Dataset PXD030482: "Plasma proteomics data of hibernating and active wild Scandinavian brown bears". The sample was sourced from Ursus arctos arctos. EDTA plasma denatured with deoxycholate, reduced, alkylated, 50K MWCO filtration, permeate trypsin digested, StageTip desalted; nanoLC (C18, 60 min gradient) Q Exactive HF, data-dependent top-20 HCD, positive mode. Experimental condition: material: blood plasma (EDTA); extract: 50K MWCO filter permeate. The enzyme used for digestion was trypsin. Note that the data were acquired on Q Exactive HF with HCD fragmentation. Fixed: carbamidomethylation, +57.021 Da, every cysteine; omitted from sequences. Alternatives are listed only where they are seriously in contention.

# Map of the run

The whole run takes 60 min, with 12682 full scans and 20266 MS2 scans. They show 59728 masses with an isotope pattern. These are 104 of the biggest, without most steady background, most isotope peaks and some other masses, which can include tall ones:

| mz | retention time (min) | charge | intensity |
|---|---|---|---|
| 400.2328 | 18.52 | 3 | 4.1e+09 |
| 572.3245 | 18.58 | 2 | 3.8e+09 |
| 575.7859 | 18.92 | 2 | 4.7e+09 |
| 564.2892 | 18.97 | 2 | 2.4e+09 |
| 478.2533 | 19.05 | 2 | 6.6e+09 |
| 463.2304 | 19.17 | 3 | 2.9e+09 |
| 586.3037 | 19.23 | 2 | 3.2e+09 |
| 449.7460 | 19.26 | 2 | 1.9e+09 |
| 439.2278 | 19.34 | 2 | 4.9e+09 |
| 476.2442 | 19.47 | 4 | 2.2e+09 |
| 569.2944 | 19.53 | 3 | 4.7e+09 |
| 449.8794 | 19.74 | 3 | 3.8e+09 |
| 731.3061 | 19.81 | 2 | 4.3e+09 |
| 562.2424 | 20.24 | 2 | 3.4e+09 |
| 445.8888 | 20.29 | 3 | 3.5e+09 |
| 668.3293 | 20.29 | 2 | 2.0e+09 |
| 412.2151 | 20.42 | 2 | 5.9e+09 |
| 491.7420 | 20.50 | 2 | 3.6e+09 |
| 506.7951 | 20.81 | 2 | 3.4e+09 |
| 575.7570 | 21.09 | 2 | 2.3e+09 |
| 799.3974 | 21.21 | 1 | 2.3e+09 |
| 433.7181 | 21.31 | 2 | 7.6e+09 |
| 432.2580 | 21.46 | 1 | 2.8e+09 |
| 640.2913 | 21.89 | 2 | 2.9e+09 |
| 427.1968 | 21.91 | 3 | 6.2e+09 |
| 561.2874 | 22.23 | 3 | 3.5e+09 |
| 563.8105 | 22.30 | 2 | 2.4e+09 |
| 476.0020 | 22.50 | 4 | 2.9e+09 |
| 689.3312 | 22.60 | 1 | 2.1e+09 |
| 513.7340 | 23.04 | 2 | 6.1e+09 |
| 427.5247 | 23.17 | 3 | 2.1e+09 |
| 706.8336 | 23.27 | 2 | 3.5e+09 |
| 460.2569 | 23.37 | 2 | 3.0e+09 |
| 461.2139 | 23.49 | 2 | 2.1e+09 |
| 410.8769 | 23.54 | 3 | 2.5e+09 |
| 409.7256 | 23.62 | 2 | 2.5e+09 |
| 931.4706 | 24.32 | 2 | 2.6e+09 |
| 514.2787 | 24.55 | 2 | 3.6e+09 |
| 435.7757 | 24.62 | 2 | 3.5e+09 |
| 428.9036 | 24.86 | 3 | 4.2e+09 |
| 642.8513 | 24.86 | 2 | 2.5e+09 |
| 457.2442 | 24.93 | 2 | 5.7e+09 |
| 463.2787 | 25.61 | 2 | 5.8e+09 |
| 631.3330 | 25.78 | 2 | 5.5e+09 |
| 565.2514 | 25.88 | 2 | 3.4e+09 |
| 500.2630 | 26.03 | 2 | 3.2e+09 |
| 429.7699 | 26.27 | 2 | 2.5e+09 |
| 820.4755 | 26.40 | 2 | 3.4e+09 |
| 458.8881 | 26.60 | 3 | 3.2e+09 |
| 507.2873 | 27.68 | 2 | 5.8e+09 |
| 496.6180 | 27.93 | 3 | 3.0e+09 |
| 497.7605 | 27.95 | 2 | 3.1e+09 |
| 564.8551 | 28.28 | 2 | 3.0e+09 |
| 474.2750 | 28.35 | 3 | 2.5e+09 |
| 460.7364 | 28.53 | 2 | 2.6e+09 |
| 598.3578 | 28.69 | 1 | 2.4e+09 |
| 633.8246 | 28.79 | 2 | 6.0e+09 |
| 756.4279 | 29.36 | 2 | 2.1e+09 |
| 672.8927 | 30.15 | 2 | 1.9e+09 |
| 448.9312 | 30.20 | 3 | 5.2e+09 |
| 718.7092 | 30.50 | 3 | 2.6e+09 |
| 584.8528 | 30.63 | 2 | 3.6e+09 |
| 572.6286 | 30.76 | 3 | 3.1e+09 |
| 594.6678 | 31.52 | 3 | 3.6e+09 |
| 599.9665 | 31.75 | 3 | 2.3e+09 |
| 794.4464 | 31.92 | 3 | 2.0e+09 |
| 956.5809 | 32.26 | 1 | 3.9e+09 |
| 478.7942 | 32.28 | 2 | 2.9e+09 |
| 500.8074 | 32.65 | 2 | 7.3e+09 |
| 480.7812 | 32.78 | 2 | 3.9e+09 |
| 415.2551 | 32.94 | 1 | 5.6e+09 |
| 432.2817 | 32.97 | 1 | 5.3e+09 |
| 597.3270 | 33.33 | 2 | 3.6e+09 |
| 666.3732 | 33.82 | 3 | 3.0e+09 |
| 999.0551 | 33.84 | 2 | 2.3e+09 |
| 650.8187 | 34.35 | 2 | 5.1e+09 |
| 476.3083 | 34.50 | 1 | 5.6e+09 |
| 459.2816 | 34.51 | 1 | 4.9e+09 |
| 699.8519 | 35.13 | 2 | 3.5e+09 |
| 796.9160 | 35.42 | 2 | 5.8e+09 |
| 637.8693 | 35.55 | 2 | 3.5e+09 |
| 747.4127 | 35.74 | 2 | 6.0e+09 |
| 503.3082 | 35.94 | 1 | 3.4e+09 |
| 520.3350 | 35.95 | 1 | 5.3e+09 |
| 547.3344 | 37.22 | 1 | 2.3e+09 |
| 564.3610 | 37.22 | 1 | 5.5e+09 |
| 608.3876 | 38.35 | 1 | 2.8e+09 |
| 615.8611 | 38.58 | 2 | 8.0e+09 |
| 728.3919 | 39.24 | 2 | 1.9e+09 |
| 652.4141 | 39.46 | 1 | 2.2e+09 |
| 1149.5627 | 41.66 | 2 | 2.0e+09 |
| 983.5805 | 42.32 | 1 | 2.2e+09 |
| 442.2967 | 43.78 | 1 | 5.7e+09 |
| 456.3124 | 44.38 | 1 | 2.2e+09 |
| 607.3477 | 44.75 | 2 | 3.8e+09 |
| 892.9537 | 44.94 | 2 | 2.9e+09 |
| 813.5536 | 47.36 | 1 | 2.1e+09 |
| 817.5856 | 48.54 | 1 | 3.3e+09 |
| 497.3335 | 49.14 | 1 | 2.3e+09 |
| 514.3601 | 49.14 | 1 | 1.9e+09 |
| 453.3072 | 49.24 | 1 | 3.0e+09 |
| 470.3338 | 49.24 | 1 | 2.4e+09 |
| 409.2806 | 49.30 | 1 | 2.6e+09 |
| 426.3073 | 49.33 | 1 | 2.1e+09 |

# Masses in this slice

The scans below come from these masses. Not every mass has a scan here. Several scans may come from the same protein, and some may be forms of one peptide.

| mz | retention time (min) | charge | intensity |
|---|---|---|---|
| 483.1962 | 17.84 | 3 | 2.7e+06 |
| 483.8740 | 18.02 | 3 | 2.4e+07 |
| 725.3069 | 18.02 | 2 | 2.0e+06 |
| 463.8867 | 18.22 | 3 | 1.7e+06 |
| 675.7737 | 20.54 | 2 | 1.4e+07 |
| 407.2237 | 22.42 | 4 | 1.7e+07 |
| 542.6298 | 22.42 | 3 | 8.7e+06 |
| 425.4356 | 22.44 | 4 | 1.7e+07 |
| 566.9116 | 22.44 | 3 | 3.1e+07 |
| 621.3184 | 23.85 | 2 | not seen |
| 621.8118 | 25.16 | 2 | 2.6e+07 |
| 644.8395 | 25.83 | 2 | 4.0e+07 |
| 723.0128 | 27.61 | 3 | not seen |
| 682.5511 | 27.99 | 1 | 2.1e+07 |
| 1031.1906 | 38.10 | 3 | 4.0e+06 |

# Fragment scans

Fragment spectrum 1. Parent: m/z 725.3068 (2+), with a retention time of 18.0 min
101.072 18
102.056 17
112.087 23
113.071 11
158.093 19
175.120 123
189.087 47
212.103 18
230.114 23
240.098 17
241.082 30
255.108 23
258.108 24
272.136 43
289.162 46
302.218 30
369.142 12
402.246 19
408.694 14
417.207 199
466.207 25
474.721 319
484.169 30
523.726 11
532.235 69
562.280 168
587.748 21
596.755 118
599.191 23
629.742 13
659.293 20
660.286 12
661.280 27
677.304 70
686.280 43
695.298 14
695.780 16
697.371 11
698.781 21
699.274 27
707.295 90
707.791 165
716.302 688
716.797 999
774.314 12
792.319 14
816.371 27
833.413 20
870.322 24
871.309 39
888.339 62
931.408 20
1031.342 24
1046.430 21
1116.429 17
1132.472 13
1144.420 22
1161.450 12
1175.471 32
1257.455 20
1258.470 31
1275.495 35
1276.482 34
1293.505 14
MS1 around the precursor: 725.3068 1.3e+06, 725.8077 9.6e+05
Leading candidate: QEEDDRDCINR [high, 99%]
From: Alpha-2-macroglobulin (LOC103669158, A0A384CLK6, Ursus maritimus)
Fragment matches:
175.120	y1
289.162	y2
402.246	y3
562.280	y4
677.304	y5
833.413	y6
417.207	y6^2
474.721	y7^2
532.235	y8^2
596.755	y9^2
661.280	y10^2
258.108	b2
888.339	b7
1161.450	b9
1275.495	b10
158.093	y1-NH3
272.136	y2-NH3
659.293	y5-H2O
660.286	y5-NH3
816.371	y6-NH3
408.694	y6-NH3^2
931.408	y7-NH3
466.207	y7-NH3^2
1046.430	y8-NH3
523.726	y8-NH3^2
1175.471	y9-NH3
587.748	y9-H2O^2
240.098	b2-H2O
241.082	b2-NH3
369.142	b3-H2O
484.169	b4-H2O
599.191	b5-H2O
870.322	b7-H2O
871.309	b7-NH3
1031.342	b8-NH3
1144.420	b9-NH3
1258.470	b10-NH3
629.742	b10-NH3^2
101.072	a1
230.114	a2
716.302	p-H2O^2
716.797	p-NH3^2
102.056	imm. E
112.087	imm. R-NH3

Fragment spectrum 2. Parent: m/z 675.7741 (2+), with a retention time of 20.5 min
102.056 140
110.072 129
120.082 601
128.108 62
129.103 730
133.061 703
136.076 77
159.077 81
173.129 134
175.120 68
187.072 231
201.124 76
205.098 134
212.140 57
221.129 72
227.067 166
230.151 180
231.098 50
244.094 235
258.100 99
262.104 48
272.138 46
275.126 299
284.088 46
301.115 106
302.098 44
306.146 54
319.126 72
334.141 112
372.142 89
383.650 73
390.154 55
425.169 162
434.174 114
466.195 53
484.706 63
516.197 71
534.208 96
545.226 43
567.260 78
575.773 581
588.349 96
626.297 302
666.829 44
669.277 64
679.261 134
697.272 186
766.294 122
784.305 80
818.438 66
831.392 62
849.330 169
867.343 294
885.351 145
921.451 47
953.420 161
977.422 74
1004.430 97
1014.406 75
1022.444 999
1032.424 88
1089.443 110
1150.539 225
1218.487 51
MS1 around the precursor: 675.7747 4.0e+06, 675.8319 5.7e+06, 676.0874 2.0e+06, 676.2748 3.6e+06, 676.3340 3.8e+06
Leading candidate: HHDGSYSTFGEN [high, 99%]
From: Alpha-2-macroglobulin (LOC103669158, A0A384CLK6, Ursus maritimus)
Fragment matches:
133.061	y1
262.104	y2
319.126	y3
466.195	y4
275.126	b2
390.154	b3
534.208	b5
697.272	b6
784.305	b7
885.351	b8
1032.424	b9
1089.443	b10
545.226	b10^2
1218.487	b11
244.094	y2-H2O
301.115	y3-H2O
302.098	y3-NH3
372.142	b3-H2O
516.197	b5-H2O
679.261	b6-H2O
766.294	b7-H2O
383.650	b7-H2O^2
867.343	b8-H2O
434.174	b8-H2O^2
1014.406	b9-H2O
669.277	a6
1004.430	a9
159.077	internal-GE-CO
187.072	internal-GE
205.098	internal-FG
306.146	internal-TFG
334.141	internal-FGE
102.056	imm. E
110.072	imm. H
120.082	imm. F
136.076	imm. Y

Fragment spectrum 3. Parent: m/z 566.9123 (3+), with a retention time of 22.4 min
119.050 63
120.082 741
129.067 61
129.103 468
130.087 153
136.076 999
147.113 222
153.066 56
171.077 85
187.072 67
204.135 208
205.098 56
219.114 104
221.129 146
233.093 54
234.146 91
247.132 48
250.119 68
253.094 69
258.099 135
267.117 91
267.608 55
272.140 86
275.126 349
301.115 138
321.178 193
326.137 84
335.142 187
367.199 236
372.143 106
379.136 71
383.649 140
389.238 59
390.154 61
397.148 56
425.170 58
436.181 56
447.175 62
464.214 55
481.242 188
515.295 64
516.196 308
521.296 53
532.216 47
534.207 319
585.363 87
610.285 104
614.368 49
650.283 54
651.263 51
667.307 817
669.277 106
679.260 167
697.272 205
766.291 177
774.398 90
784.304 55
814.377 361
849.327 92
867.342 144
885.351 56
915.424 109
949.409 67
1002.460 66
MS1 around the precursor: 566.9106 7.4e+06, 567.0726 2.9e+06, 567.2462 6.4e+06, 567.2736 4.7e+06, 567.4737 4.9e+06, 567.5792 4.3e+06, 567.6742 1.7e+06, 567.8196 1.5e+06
Compared with scan 2, the neutral mass is about 348.18 Da heavier. Shared peaks include that scan's b2, b3, b5, b6, b7 and b8. Shifted by that mass: that scan's y1 to 481.242 (y4 here), y2 to 610.285 (y5 here), y3 to 667.307 (y6 here), y4 to 814.377 (y7 here).
Leading candidate: HHDGSYSTFGENYGK [high, 99%]
From: Alpha-2-macroglobulin (LOC103669158, A0A384CLK6, Ursus maritimus)
Fragment matches:
147.113	y1
204.135	y2
367.199	y3
481.242	y4
610.285	y5
667.307	y6
814.377	y7
915.424	y8
1002.460	y9
275.126	b2
390.154	b3
447.175	b4
534.207	b5
267.608	b5^2
697.272	b6
784.304	b7
885.351	b8
129.103	y1-H2O
130.087	y1-NH3
464.214	y4-NH3
650.283	y6-NH3
372.143	b3-H2O
516.196	b5-H2O
679.260	b6-H2O
766.291	b7-H2O
383.649	b7-H2O^2
867.342	b8-H2O
247.132	a2
669.277	a6
187.072	internal-GE
205.098	internal-FG
253.094	internal-HD
301.115	internal-GEN
397.148	internal-HDGS
120.082	imm. F
136.076	imm. Y

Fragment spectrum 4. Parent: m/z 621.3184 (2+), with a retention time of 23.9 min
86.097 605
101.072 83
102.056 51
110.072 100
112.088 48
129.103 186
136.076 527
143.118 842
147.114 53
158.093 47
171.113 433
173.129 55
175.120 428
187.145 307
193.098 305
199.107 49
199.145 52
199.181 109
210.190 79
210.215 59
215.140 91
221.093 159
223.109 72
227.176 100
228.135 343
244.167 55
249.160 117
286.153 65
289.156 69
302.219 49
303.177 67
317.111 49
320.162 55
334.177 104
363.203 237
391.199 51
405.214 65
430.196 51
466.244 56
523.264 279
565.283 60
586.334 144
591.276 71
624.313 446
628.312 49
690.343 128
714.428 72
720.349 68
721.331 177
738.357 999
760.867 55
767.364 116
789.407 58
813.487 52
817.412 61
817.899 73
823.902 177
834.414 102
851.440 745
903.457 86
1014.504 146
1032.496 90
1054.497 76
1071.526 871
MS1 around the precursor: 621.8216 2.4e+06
Leading candidate: AVGYLNTGYQR [high, 99%]
From: Alpha-2-macroglobulin (LOC103669158, A0A384CLK6, Ursus maritimus)
Fragment matches:
175.120	y1
303.177	y2
466.244	y3
523.264	y4
624.313	y5
738.357	y6
851.440	y7
1014.504	y8
1071.526	y9
171.113	b2
228.135	b3
391.199	b4
158.093	y1-NH3
286.153	y2-NH3
720.349	y6-H2O
721.331	y6-NH3
834.414	y7-NH3
1054.497	y9-NH3
143.118	a2
363.203	a4
193.098	internal-GY-CO
221.093	internal-GY
320.162	internal-VGY
334.177	internal-GYL
86.097	imm. L/I
101.072	imm. Q
112.088	imm. R-NH3
136.076	imm. Y

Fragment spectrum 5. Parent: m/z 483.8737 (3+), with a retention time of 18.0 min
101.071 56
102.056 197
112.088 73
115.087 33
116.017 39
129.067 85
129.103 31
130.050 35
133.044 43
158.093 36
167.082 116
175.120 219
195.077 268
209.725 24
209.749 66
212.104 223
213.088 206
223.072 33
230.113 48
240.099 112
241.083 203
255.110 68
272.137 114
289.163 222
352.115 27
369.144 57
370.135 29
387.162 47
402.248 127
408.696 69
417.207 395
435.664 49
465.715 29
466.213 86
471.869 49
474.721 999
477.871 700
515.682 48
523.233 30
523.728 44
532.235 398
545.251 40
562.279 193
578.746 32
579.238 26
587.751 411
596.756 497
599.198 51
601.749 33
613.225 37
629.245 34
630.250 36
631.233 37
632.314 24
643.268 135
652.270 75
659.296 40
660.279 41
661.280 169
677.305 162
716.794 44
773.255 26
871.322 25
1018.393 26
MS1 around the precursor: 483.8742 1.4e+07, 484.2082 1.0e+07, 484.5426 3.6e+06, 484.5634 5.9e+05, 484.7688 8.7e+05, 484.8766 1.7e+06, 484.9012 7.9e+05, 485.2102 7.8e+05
Same neutral mass as scan 1, in a different charge state and at about the same time. Shared peaks include scan 1's y3, y4, y5, y6^2, y7^2, y8^2, y9^2 and y10^2.
Leading candidate: QEEDDRDCINR [high, 99%]
From: Alpha-2-macroglobulin (LOC103669158, A0A384CLK6, Ursus maritimus)
Fragment matches:
175.120	y1
289.163	y2
402.248	y3
562.279	y4
677.305	y5
417.207	y6^2
474.721	y7^2
532.235	y8^2
596.756	y9^2
661.280	y10^2
387.162	b6^2
158.093	y1-NH3
272.137	y2-NH3
545.251	y4-NH3
659.296	y5-H2O
660.279	y5-NH3
408.696	y6-NH3^2
465.715	y7-H2O^2
466.213	y7-NH3^2
523.233	y8-H2O^2
587.751	y9-H2O^2
652.270	y10-H2O^2
240.099	b2-H2O
241.083	b2-NH3
369.144	b3-H2O
599.198	b5-H2O
435.664	b7-H2O^2
515.682	b8-H2O^2
629.245	b10-H2O^2
101.071	a1
230.113	a2
477.871	p-H2O^3
102.056	imm. E
112.088	imm. R-NH3
133.044	imm. C(cam)

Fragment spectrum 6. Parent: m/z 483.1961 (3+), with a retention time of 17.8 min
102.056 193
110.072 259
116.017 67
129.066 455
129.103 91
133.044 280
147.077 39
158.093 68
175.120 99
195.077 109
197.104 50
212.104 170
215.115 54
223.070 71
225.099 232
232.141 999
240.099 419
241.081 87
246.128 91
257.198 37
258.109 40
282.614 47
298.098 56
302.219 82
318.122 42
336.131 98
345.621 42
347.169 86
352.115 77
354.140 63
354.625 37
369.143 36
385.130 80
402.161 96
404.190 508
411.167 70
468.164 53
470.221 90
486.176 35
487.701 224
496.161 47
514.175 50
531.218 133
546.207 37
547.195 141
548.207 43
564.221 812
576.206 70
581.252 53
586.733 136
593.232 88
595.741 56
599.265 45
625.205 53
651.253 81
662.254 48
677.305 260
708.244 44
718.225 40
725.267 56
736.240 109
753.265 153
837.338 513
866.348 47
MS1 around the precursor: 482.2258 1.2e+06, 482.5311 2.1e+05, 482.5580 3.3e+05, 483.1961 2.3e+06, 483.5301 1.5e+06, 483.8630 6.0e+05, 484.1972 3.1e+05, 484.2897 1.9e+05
Leading candidate: EQESHCICGN[Deamidated]GR [high, 99%]
From: Alpha-2-macroglobulin (LOC103669158, A0A384CLK6, Ursus maritimus)
Fragment matches:
175.120	y1
232.141	y2
347.169	y3
404.190	y4
564.221	y5
282.614	y5^2
677.305	y6
837.338	y7
487.701	y8^2
531.218	y9^2
595.741	y10^2
258.109	b2
158.093	y1-NH3
215.115	y2-NH3
547.195	y5-NH3
586.733	y10-H2O^2
651.253	y11-NH3^2
240.099	b2-H2O
241.081	b2-NH3
369.143	b3-H2O
593.232	b5-H2O
753.265	b6-H2O
866.348	b7-H2O
102.056	a1
197.104	internal-SH-CO
225.099	internal-SH
298.098	internal-HC
336.131	internal-ESH-H2O
354.140	internal-ESH
385.130	internal-SHC
514.175	internal-ESHC
110.072	imm. H
133.044	imm. C(cam)

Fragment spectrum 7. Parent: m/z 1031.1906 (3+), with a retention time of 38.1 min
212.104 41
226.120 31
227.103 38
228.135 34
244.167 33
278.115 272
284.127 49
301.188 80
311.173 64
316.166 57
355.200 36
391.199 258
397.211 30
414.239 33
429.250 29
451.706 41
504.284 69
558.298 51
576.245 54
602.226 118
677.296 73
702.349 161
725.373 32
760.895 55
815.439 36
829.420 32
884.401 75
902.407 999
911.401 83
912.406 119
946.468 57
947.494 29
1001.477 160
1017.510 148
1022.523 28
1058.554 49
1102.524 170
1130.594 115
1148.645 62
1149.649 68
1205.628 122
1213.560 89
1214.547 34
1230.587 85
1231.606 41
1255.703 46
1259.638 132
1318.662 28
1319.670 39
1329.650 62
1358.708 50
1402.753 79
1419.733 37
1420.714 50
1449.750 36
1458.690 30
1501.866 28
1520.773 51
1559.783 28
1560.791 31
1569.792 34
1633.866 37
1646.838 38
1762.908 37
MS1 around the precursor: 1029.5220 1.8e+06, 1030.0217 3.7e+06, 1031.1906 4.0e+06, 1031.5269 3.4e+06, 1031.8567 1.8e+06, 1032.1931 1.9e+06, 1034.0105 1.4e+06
Leading candidate: YNILPEKAEFPFALEVQTVPQTCDGPK [high, 99%]
From: Alpha-2-macroglobulin (LOC103669158, A0A384CLK6, Ursus maritimus)
Fragment matches:
244.167	y2
301.188	y3
576.245	y5
677.296	y6
902.407	y8
451.706	y8^2
1001.477	y9
1102.524	y10
1230.587	y11
1329.650	y12
1458.690	y13
1017.510	y18^2
278.115	b2
391.199	b3
504.284	b4
1058.554	b9
1205.628	b10
1449.750	b12
725.373	b12^2
1520.773	b13
760.895	b13^2
1633.866	b14
1762.908	b15
884.401	y8-H2O
1213.560	y11-NH3
226.120	internal-PQ
227.103	internal-PE
228.135	internal-NI
316.166	internal-PFA
355.200	internal-PEK
429.250	internal-PFAL
558.298	internal-PFALE
602.226	internal-PQTCD
702.349	internal-PEKAEF

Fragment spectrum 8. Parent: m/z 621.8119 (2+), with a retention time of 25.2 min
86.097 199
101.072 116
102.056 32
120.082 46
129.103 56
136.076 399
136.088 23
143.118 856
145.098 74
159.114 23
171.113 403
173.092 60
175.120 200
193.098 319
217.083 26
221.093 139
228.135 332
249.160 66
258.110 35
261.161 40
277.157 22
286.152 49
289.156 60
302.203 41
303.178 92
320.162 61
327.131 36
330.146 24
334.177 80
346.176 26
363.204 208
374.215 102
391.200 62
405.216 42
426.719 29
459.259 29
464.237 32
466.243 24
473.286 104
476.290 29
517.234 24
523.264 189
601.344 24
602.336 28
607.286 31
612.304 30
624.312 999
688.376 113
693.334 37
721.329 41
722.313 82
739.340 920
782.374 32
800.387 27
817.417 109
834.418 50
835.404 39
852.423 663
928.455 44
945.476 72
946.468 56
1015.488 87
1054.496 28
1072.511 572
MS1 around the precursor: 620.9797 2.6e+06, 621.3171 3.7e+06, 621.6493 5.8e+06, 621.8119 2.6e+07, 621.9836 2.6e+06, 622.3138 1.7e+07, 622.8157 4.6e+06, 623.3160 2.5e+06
Against scan 4, the neutral mass is about 0.99 Da heavier. Recurring here: that scan's b2, b3, b4, y1, y2, y3, y4 and y5. Shifted by that mass: that scan's y6 to 739.340, y7 to 852.423, y8 to 1015.488, y9 to 1072.511.
Leading candidate: AVGYLN[Deamidated]TGYQR [high, 99%]
From: Alpha-2-macroglobulin (LOC103669158, A0A384CLK6, Ursus maritimus)
Fragment matches:
175.120	y1
303.178	y2
466.243	y3
523.264	y4
624.312	y5
739.340	y6
852.423	y7
426.719	y7^2
1015.488	y8
1072.511	y9
171.113	b2
228.135	b3
391.200	b4
286.152	y2-NH3
607.286	y5-NH3
721.329	y6-H2O
722.313	y6-NH3
834.418	y7-H2O
835.404	y7-NH3
1054.496	y9-H2O
143.118	a2
363.204	a4
193.098	internal-GY-CO
217.083	internal-N[Deamidated]T
221.093	internal-GY
249.160	internal-YL-CO
277.157	internal-YL
320.162	internal-VGY
334.177	internal-GYL
86.097	imm. L/I
101.072	imm. Q
136.076	imm. Y

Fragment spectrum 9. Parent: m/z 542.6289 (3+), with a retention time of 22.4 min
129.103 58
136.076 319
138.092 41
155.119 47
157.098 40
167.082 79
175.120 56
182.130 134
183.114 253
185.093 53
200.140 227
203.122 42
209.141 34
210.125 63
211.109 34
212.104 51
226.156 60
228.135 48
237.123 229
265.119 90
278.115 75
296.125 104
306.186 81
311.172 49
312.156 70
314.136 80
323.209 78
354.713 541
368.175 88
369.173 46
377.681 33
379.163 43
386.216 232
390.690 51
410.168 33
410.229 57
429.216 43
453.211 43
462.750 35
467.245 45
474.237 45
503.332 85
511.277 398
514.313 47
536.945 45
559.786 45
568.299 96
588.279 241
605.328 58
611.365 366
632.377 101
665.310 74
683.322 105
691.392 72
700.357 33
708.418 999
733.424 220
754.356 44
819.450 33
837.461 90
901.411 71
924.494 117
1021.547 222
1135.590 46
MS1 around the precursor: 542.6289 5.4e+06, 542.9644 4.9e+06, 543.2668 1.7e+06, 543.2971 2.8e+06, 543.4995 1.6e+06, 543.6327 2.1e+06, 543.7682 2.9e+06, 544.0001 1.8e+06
Leading candidate: MVHVSEPLTETVRK [fairly high, 90%]
From: Alpha-2-macroglobulin (LOC103669158, A0A384CLK6, Ursus maritimus)
Fragment matches:
503.332	y4
632.377	y5
733.424	y6
368.175	b3
467.245	b4
683.322	b6
390.690	b7^2
129.103	y1-H2O
665.310	b6-H2O
203.122	a2

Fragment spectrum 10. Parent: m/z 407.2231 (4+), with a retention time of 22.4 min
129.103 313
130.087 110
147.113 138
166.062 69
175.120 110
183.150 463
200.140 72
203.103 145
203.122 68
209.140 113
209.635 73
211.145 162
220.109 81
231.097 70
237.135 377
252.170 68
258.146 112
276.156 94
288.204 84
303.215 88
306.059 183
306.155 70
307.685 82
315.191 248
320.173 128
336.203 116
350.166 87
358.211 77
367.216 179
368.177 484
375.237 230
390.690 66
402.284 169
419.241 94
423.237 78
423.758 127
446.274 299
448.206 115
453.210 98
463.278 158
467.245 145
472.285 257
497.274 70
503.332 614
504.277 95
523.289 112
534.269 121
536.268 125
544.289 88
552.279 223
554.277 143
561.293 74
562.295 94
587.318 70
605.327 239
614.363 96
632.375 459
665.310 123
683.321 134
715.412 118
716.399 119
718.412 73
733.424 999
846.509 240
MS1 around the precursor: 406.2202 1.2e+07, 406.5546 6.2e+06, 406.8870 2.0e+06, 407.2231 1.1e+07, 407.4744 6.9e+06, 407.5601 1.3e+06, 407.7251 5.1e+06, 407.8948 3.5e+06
The same neutral mass as scan 9, in a different charge state and at about the same time. The peaks in common include scan 9's b3, b4, b6, b7^2, y4, y5 and y6.
Leading candidate: MVHVSEPLTETVRK [high, 99%]
From: Alpha-2-macroglobulin (LOC103669158, A0A384CLK6, Ursus maritimus)
Fragment matches:
147.113	y1
303.215	y2
402.284	y3
503.332	y4
252.170	y4^2
632.375	y5
733.424	y6
367.216	y6^2
846.509	y7
423.758	y7^2
472.285	y8^2
315.191	y8^3
358.211	y9^3
368.177	b3
467.245	b4
554.277	b5
683.321	b6
390.690	b7^2
129.103	y1-H2O
130.087	y1-NH3
614.363	y5-H2O
307.685	y5-H2O^2
715.412	y6-H2O
716.399	y6-NH3
463.278	y8-H2O^2
350.166	b3-H2O
536.268	b5-H2O
665.310	b6-H2O
203.122	a2
183.150	internal-PL-CO
203.103	internal-TE-CO
209.140	internal-VH-CO
211.145	internal-PL
231.097	internal-TE
237.135	internal-VH
336.203	internal-VHV
423.237	internal-VHVS
453.210	internal-HVSE

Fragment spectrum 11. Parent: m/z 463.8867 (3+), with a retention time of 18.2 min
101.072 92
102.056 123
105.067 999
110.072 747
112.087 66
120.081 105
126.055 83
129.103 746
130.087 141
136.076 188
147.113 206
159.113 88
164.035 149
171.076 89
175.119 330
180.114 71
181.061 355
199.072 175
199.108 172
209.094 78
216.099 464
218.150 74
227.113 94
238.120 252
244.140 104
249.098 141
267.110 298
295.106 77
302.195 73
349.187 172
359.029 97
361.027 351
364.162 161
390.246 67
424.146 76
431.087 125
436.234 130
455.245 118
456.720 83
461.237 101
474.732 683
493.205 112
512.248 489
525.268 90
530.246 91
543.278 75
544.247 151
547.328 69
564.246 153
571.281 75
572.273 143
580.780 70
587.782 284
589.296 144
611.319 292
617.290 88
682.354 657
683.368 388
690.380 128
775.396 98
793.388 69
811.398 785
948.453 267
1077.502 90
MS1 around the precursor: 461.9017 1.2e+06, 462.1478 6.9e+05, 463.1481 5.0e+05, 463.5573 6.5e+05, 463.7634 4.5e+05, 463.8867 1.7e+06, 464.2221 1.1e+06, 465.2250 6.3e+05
Leading candidate: SQPEHEAVYSSR [high, 99%]
From: Alpha-2-macroglobulin (LOC103669158, A0A384CLK6, Ursus maritimus)
Fragment matches:
175.119	y1
349.187	y3
512.248	y4
611.319	y5
682.354	y6
811.398	y7
948.453	y8
474.732	y8^2
1077.502	y9
587.782	y10^2
216.099	b2
244.140	y2-H2O
793.388	y7-H2O
530.246	y9-H2O^2
199.072	b2-NH3
249.098	internal-EH-H2O
267.110	internal-EH
364.162	internal-PEH
493.205	internal-PEHE
564.246	internal-PEHEA
101.072	imm. Q
102.056	imm. E
110.072	imm. H
112.087	imm. R-NH3
136.076	imm. Y

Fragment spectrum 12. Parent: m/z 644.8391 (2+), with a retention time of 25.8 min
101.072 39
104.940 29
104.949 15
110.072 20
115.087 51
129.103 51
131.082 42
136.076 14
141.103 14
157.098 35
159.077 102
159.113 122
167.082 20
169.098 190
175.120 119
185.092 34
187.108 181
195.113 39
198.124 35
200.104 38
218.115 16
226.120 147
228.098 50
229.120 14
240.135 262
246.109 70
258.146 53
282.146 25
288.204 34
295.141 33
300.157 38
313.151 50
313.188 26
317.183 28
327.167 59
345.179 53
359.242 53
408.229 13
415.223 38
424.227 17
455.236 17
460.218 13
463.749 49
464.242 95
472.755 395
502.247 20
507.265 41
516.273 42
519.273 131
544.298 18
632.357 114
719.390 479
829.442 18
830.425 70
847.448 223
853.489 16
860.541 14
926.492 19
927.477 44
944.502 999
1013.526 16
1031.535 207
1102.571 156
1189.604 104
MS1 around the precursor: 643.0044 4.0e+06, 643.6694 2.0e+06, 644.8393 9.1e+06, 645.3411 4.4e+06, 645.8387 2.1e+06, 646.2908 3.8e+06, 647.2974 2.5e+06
Leading candidate: VSASPQSLCALR [high, 99%]
From: Alpha-2-macroglobulin (LOC103669158, A0A384CLK6, Ursus maritimus)
Fragment matches:
175.120	y1
288.204	y2
359.242	y3
519.273	y4
632.357	y5
719.390	y6
847.448	y7
424.227	y7^2
944.502	y8
472.755	y8^2
1031.535	y9
516.273	y9^2
1102.571	y10
1189.604	y11
187.108	b2
258.146	b3
345.179	b4
502.247	y4-NH3
829.442	y7-H2O
830.425	y7-NH3
415.223	y7-H2O^2
926.492	y8-H2O
927.477	y8-NH3
463.749	y8-H2O^2
464.242	y8-NH3^2
1013.526	y9-H2O
507.265	y9-H2O^2
169.098	b2-H2O
240.135	b3-H2O
327.167	b4-H2O
159.113	a2
317.183	a4
131.082	internal-SA-CO
157.098	internal-SP-CO
159.077	internal-SA
167.082	internal-SP-H2O
185.092	internal-SP
198.124	internal-PQ-CO
226.120	internal-PQ
228.098	internal-SAS-H2O
246.109	internal-SAS
295.141	internal-SPQ-H2O
313.151	internal-SPQ
101.072	imm. Q

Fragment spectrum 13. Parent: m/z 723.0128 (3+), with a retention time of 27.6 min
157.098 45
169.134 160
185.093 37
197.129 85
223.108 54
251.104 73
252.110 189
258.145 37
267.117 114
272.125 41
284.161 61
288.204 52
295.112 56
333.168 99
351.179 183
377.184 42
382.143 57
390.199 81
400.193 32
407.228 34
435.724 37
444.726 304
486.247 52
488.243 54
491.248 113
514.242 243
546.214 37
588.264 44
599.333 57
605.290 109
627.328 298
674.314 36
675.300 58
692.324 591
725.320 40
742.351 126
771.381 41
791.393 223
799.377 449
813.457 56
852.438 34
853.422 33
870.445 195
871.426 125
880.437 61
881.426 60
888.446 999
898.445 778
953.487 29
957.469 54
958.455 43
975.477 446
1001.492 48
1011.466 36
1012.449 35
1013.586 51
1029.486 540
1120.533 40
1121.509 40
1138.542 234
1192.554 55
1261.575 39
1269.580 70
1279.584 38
Leading candidate: HNVYIN[Deamidated]GVMYSPVSNTNEK [high, 99%]
From: Alpha-2-macroglobulin (LOC103669158, A0A384CLK6, Ursus maritimus)
Fragment matches:
390.199	y3
491.248	y4
605.290	y5
692.324	y6
791.393	y7
888.446	y8
444.726	y8^2
975.477	y9
488.243	y9^2
1138.542	y10
1269.580	y11
958.455	y17^2
252.110	b2
351.179	b3
514.242	b4
627.328	b5
742.351	b6
799.377	b7
400.193	b7^2
898.445	b8
1029.486	b9
1192.554	b10
1279.584	b11
258.145	y2-H2O
588.264	y5-NH3
674.314	y6-H2O
675.300	y6-NH3
871.426	y8-NH3
435.724	y8-H2O^2
957.469	y9-H2O
1120.533	y10-H2O
1121.509	y10-NH3
333.168	b3-H2O
880.437	b8-H2O
881.426	b8-NH3
1011.466	b9-H2O
1261.575	b11-H2O
486.247	a4
599.333	a5
771.381	a7
870.445	a8
1001.492	a9
157.098	internal-GV
169.134	internal-PV-CO
185.093	internal-SP
197.129	internal-PV
223.108	internal-YS-CO
251.104	internal-YS
267.117	internal-MY-CO
272.125	internal-N[Deamidated]GV
284.161	internal-SPV
295.112	internal-MY
377.184	internal-NVY
382.143	internal-MYS

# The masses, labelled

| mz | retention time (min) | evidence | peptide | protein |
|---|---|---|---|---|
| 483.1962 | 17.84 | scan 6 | EQESHCICGN[Deamidated]GR | Alpha-2-macroglobulin (A0A384CLK6) |
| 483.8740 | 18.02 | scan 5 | QEEDDRDCINR | Alpha-2-macroglobulin (A0A384CLK6) |
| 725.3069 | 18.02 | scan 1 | QEEDDRDCINR | Alpha-2-macroglobulin (A0A384CLK6) |
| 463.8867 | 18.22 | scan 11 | SQPEHEAVYSSR | Alpha-2-macroglobulin (A0A384CLK6) |
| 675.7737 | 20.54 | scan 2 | HHDGSYSTFGEN | Alpha-2-macroglobulin (A0A384CLK6) |
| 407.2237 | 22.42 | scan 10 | MVHVSEPLTETVRK | Alpha-2-macroglobulin (A0A384CLK6) |
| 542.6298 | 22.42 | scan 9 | MVHVSEPLTETVRK | Alpha-2-macroglobulin (A0A384CLK6) |
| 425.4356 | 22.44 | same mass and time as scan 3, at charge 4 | HHDGSYSTFGENYGK | Alpha-2-macroglobulin (A0A384CLK6) |
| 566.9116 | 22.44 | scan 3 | HHDGSYSTFGENYGK | Alpha-2-macroglobulin (A0A384CLK6) |
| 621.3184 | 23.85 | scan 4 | AVGYLNTGYQR | Alpha-2-macroglobulin (A0A384CLK6) |
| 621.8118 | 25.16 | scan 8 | AVGYLN[Deamidated]TGYQR | Alpha-2-macroglobulin (A0A384CLK6) |
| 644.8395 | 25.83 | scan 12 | VSASPQSLCALR | Alpha-2-macroglobulin (A0A384CLK6) |
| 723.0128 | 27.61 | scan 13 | HNVYIN[Deamidated]GVMYSPVSNTNEK | Alpha-2-macroglobulin (A0A384CLK6) |
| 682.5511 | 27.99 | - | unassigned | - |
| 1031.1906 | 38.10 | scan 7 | YNILPEKAEFPFALEVQTVPQTCDGPK | Alpha-2-macroglobulin (A0A384CLK6) |

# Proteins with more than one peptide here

- Scans 1, 2, 3, 4, 5, 6, 7, 8, 9, 10, 11, 12 and 13: 10 peptides of Alpha-2-macroglobulin (LOC103669158, A0A384CLK6, Ursus maritimus). These scans cover residues 612-623, 662-691, 717-728, 748-761, 868-879, 1030-1040, 1046-1060 and 1356-1382 of its 1500 residues.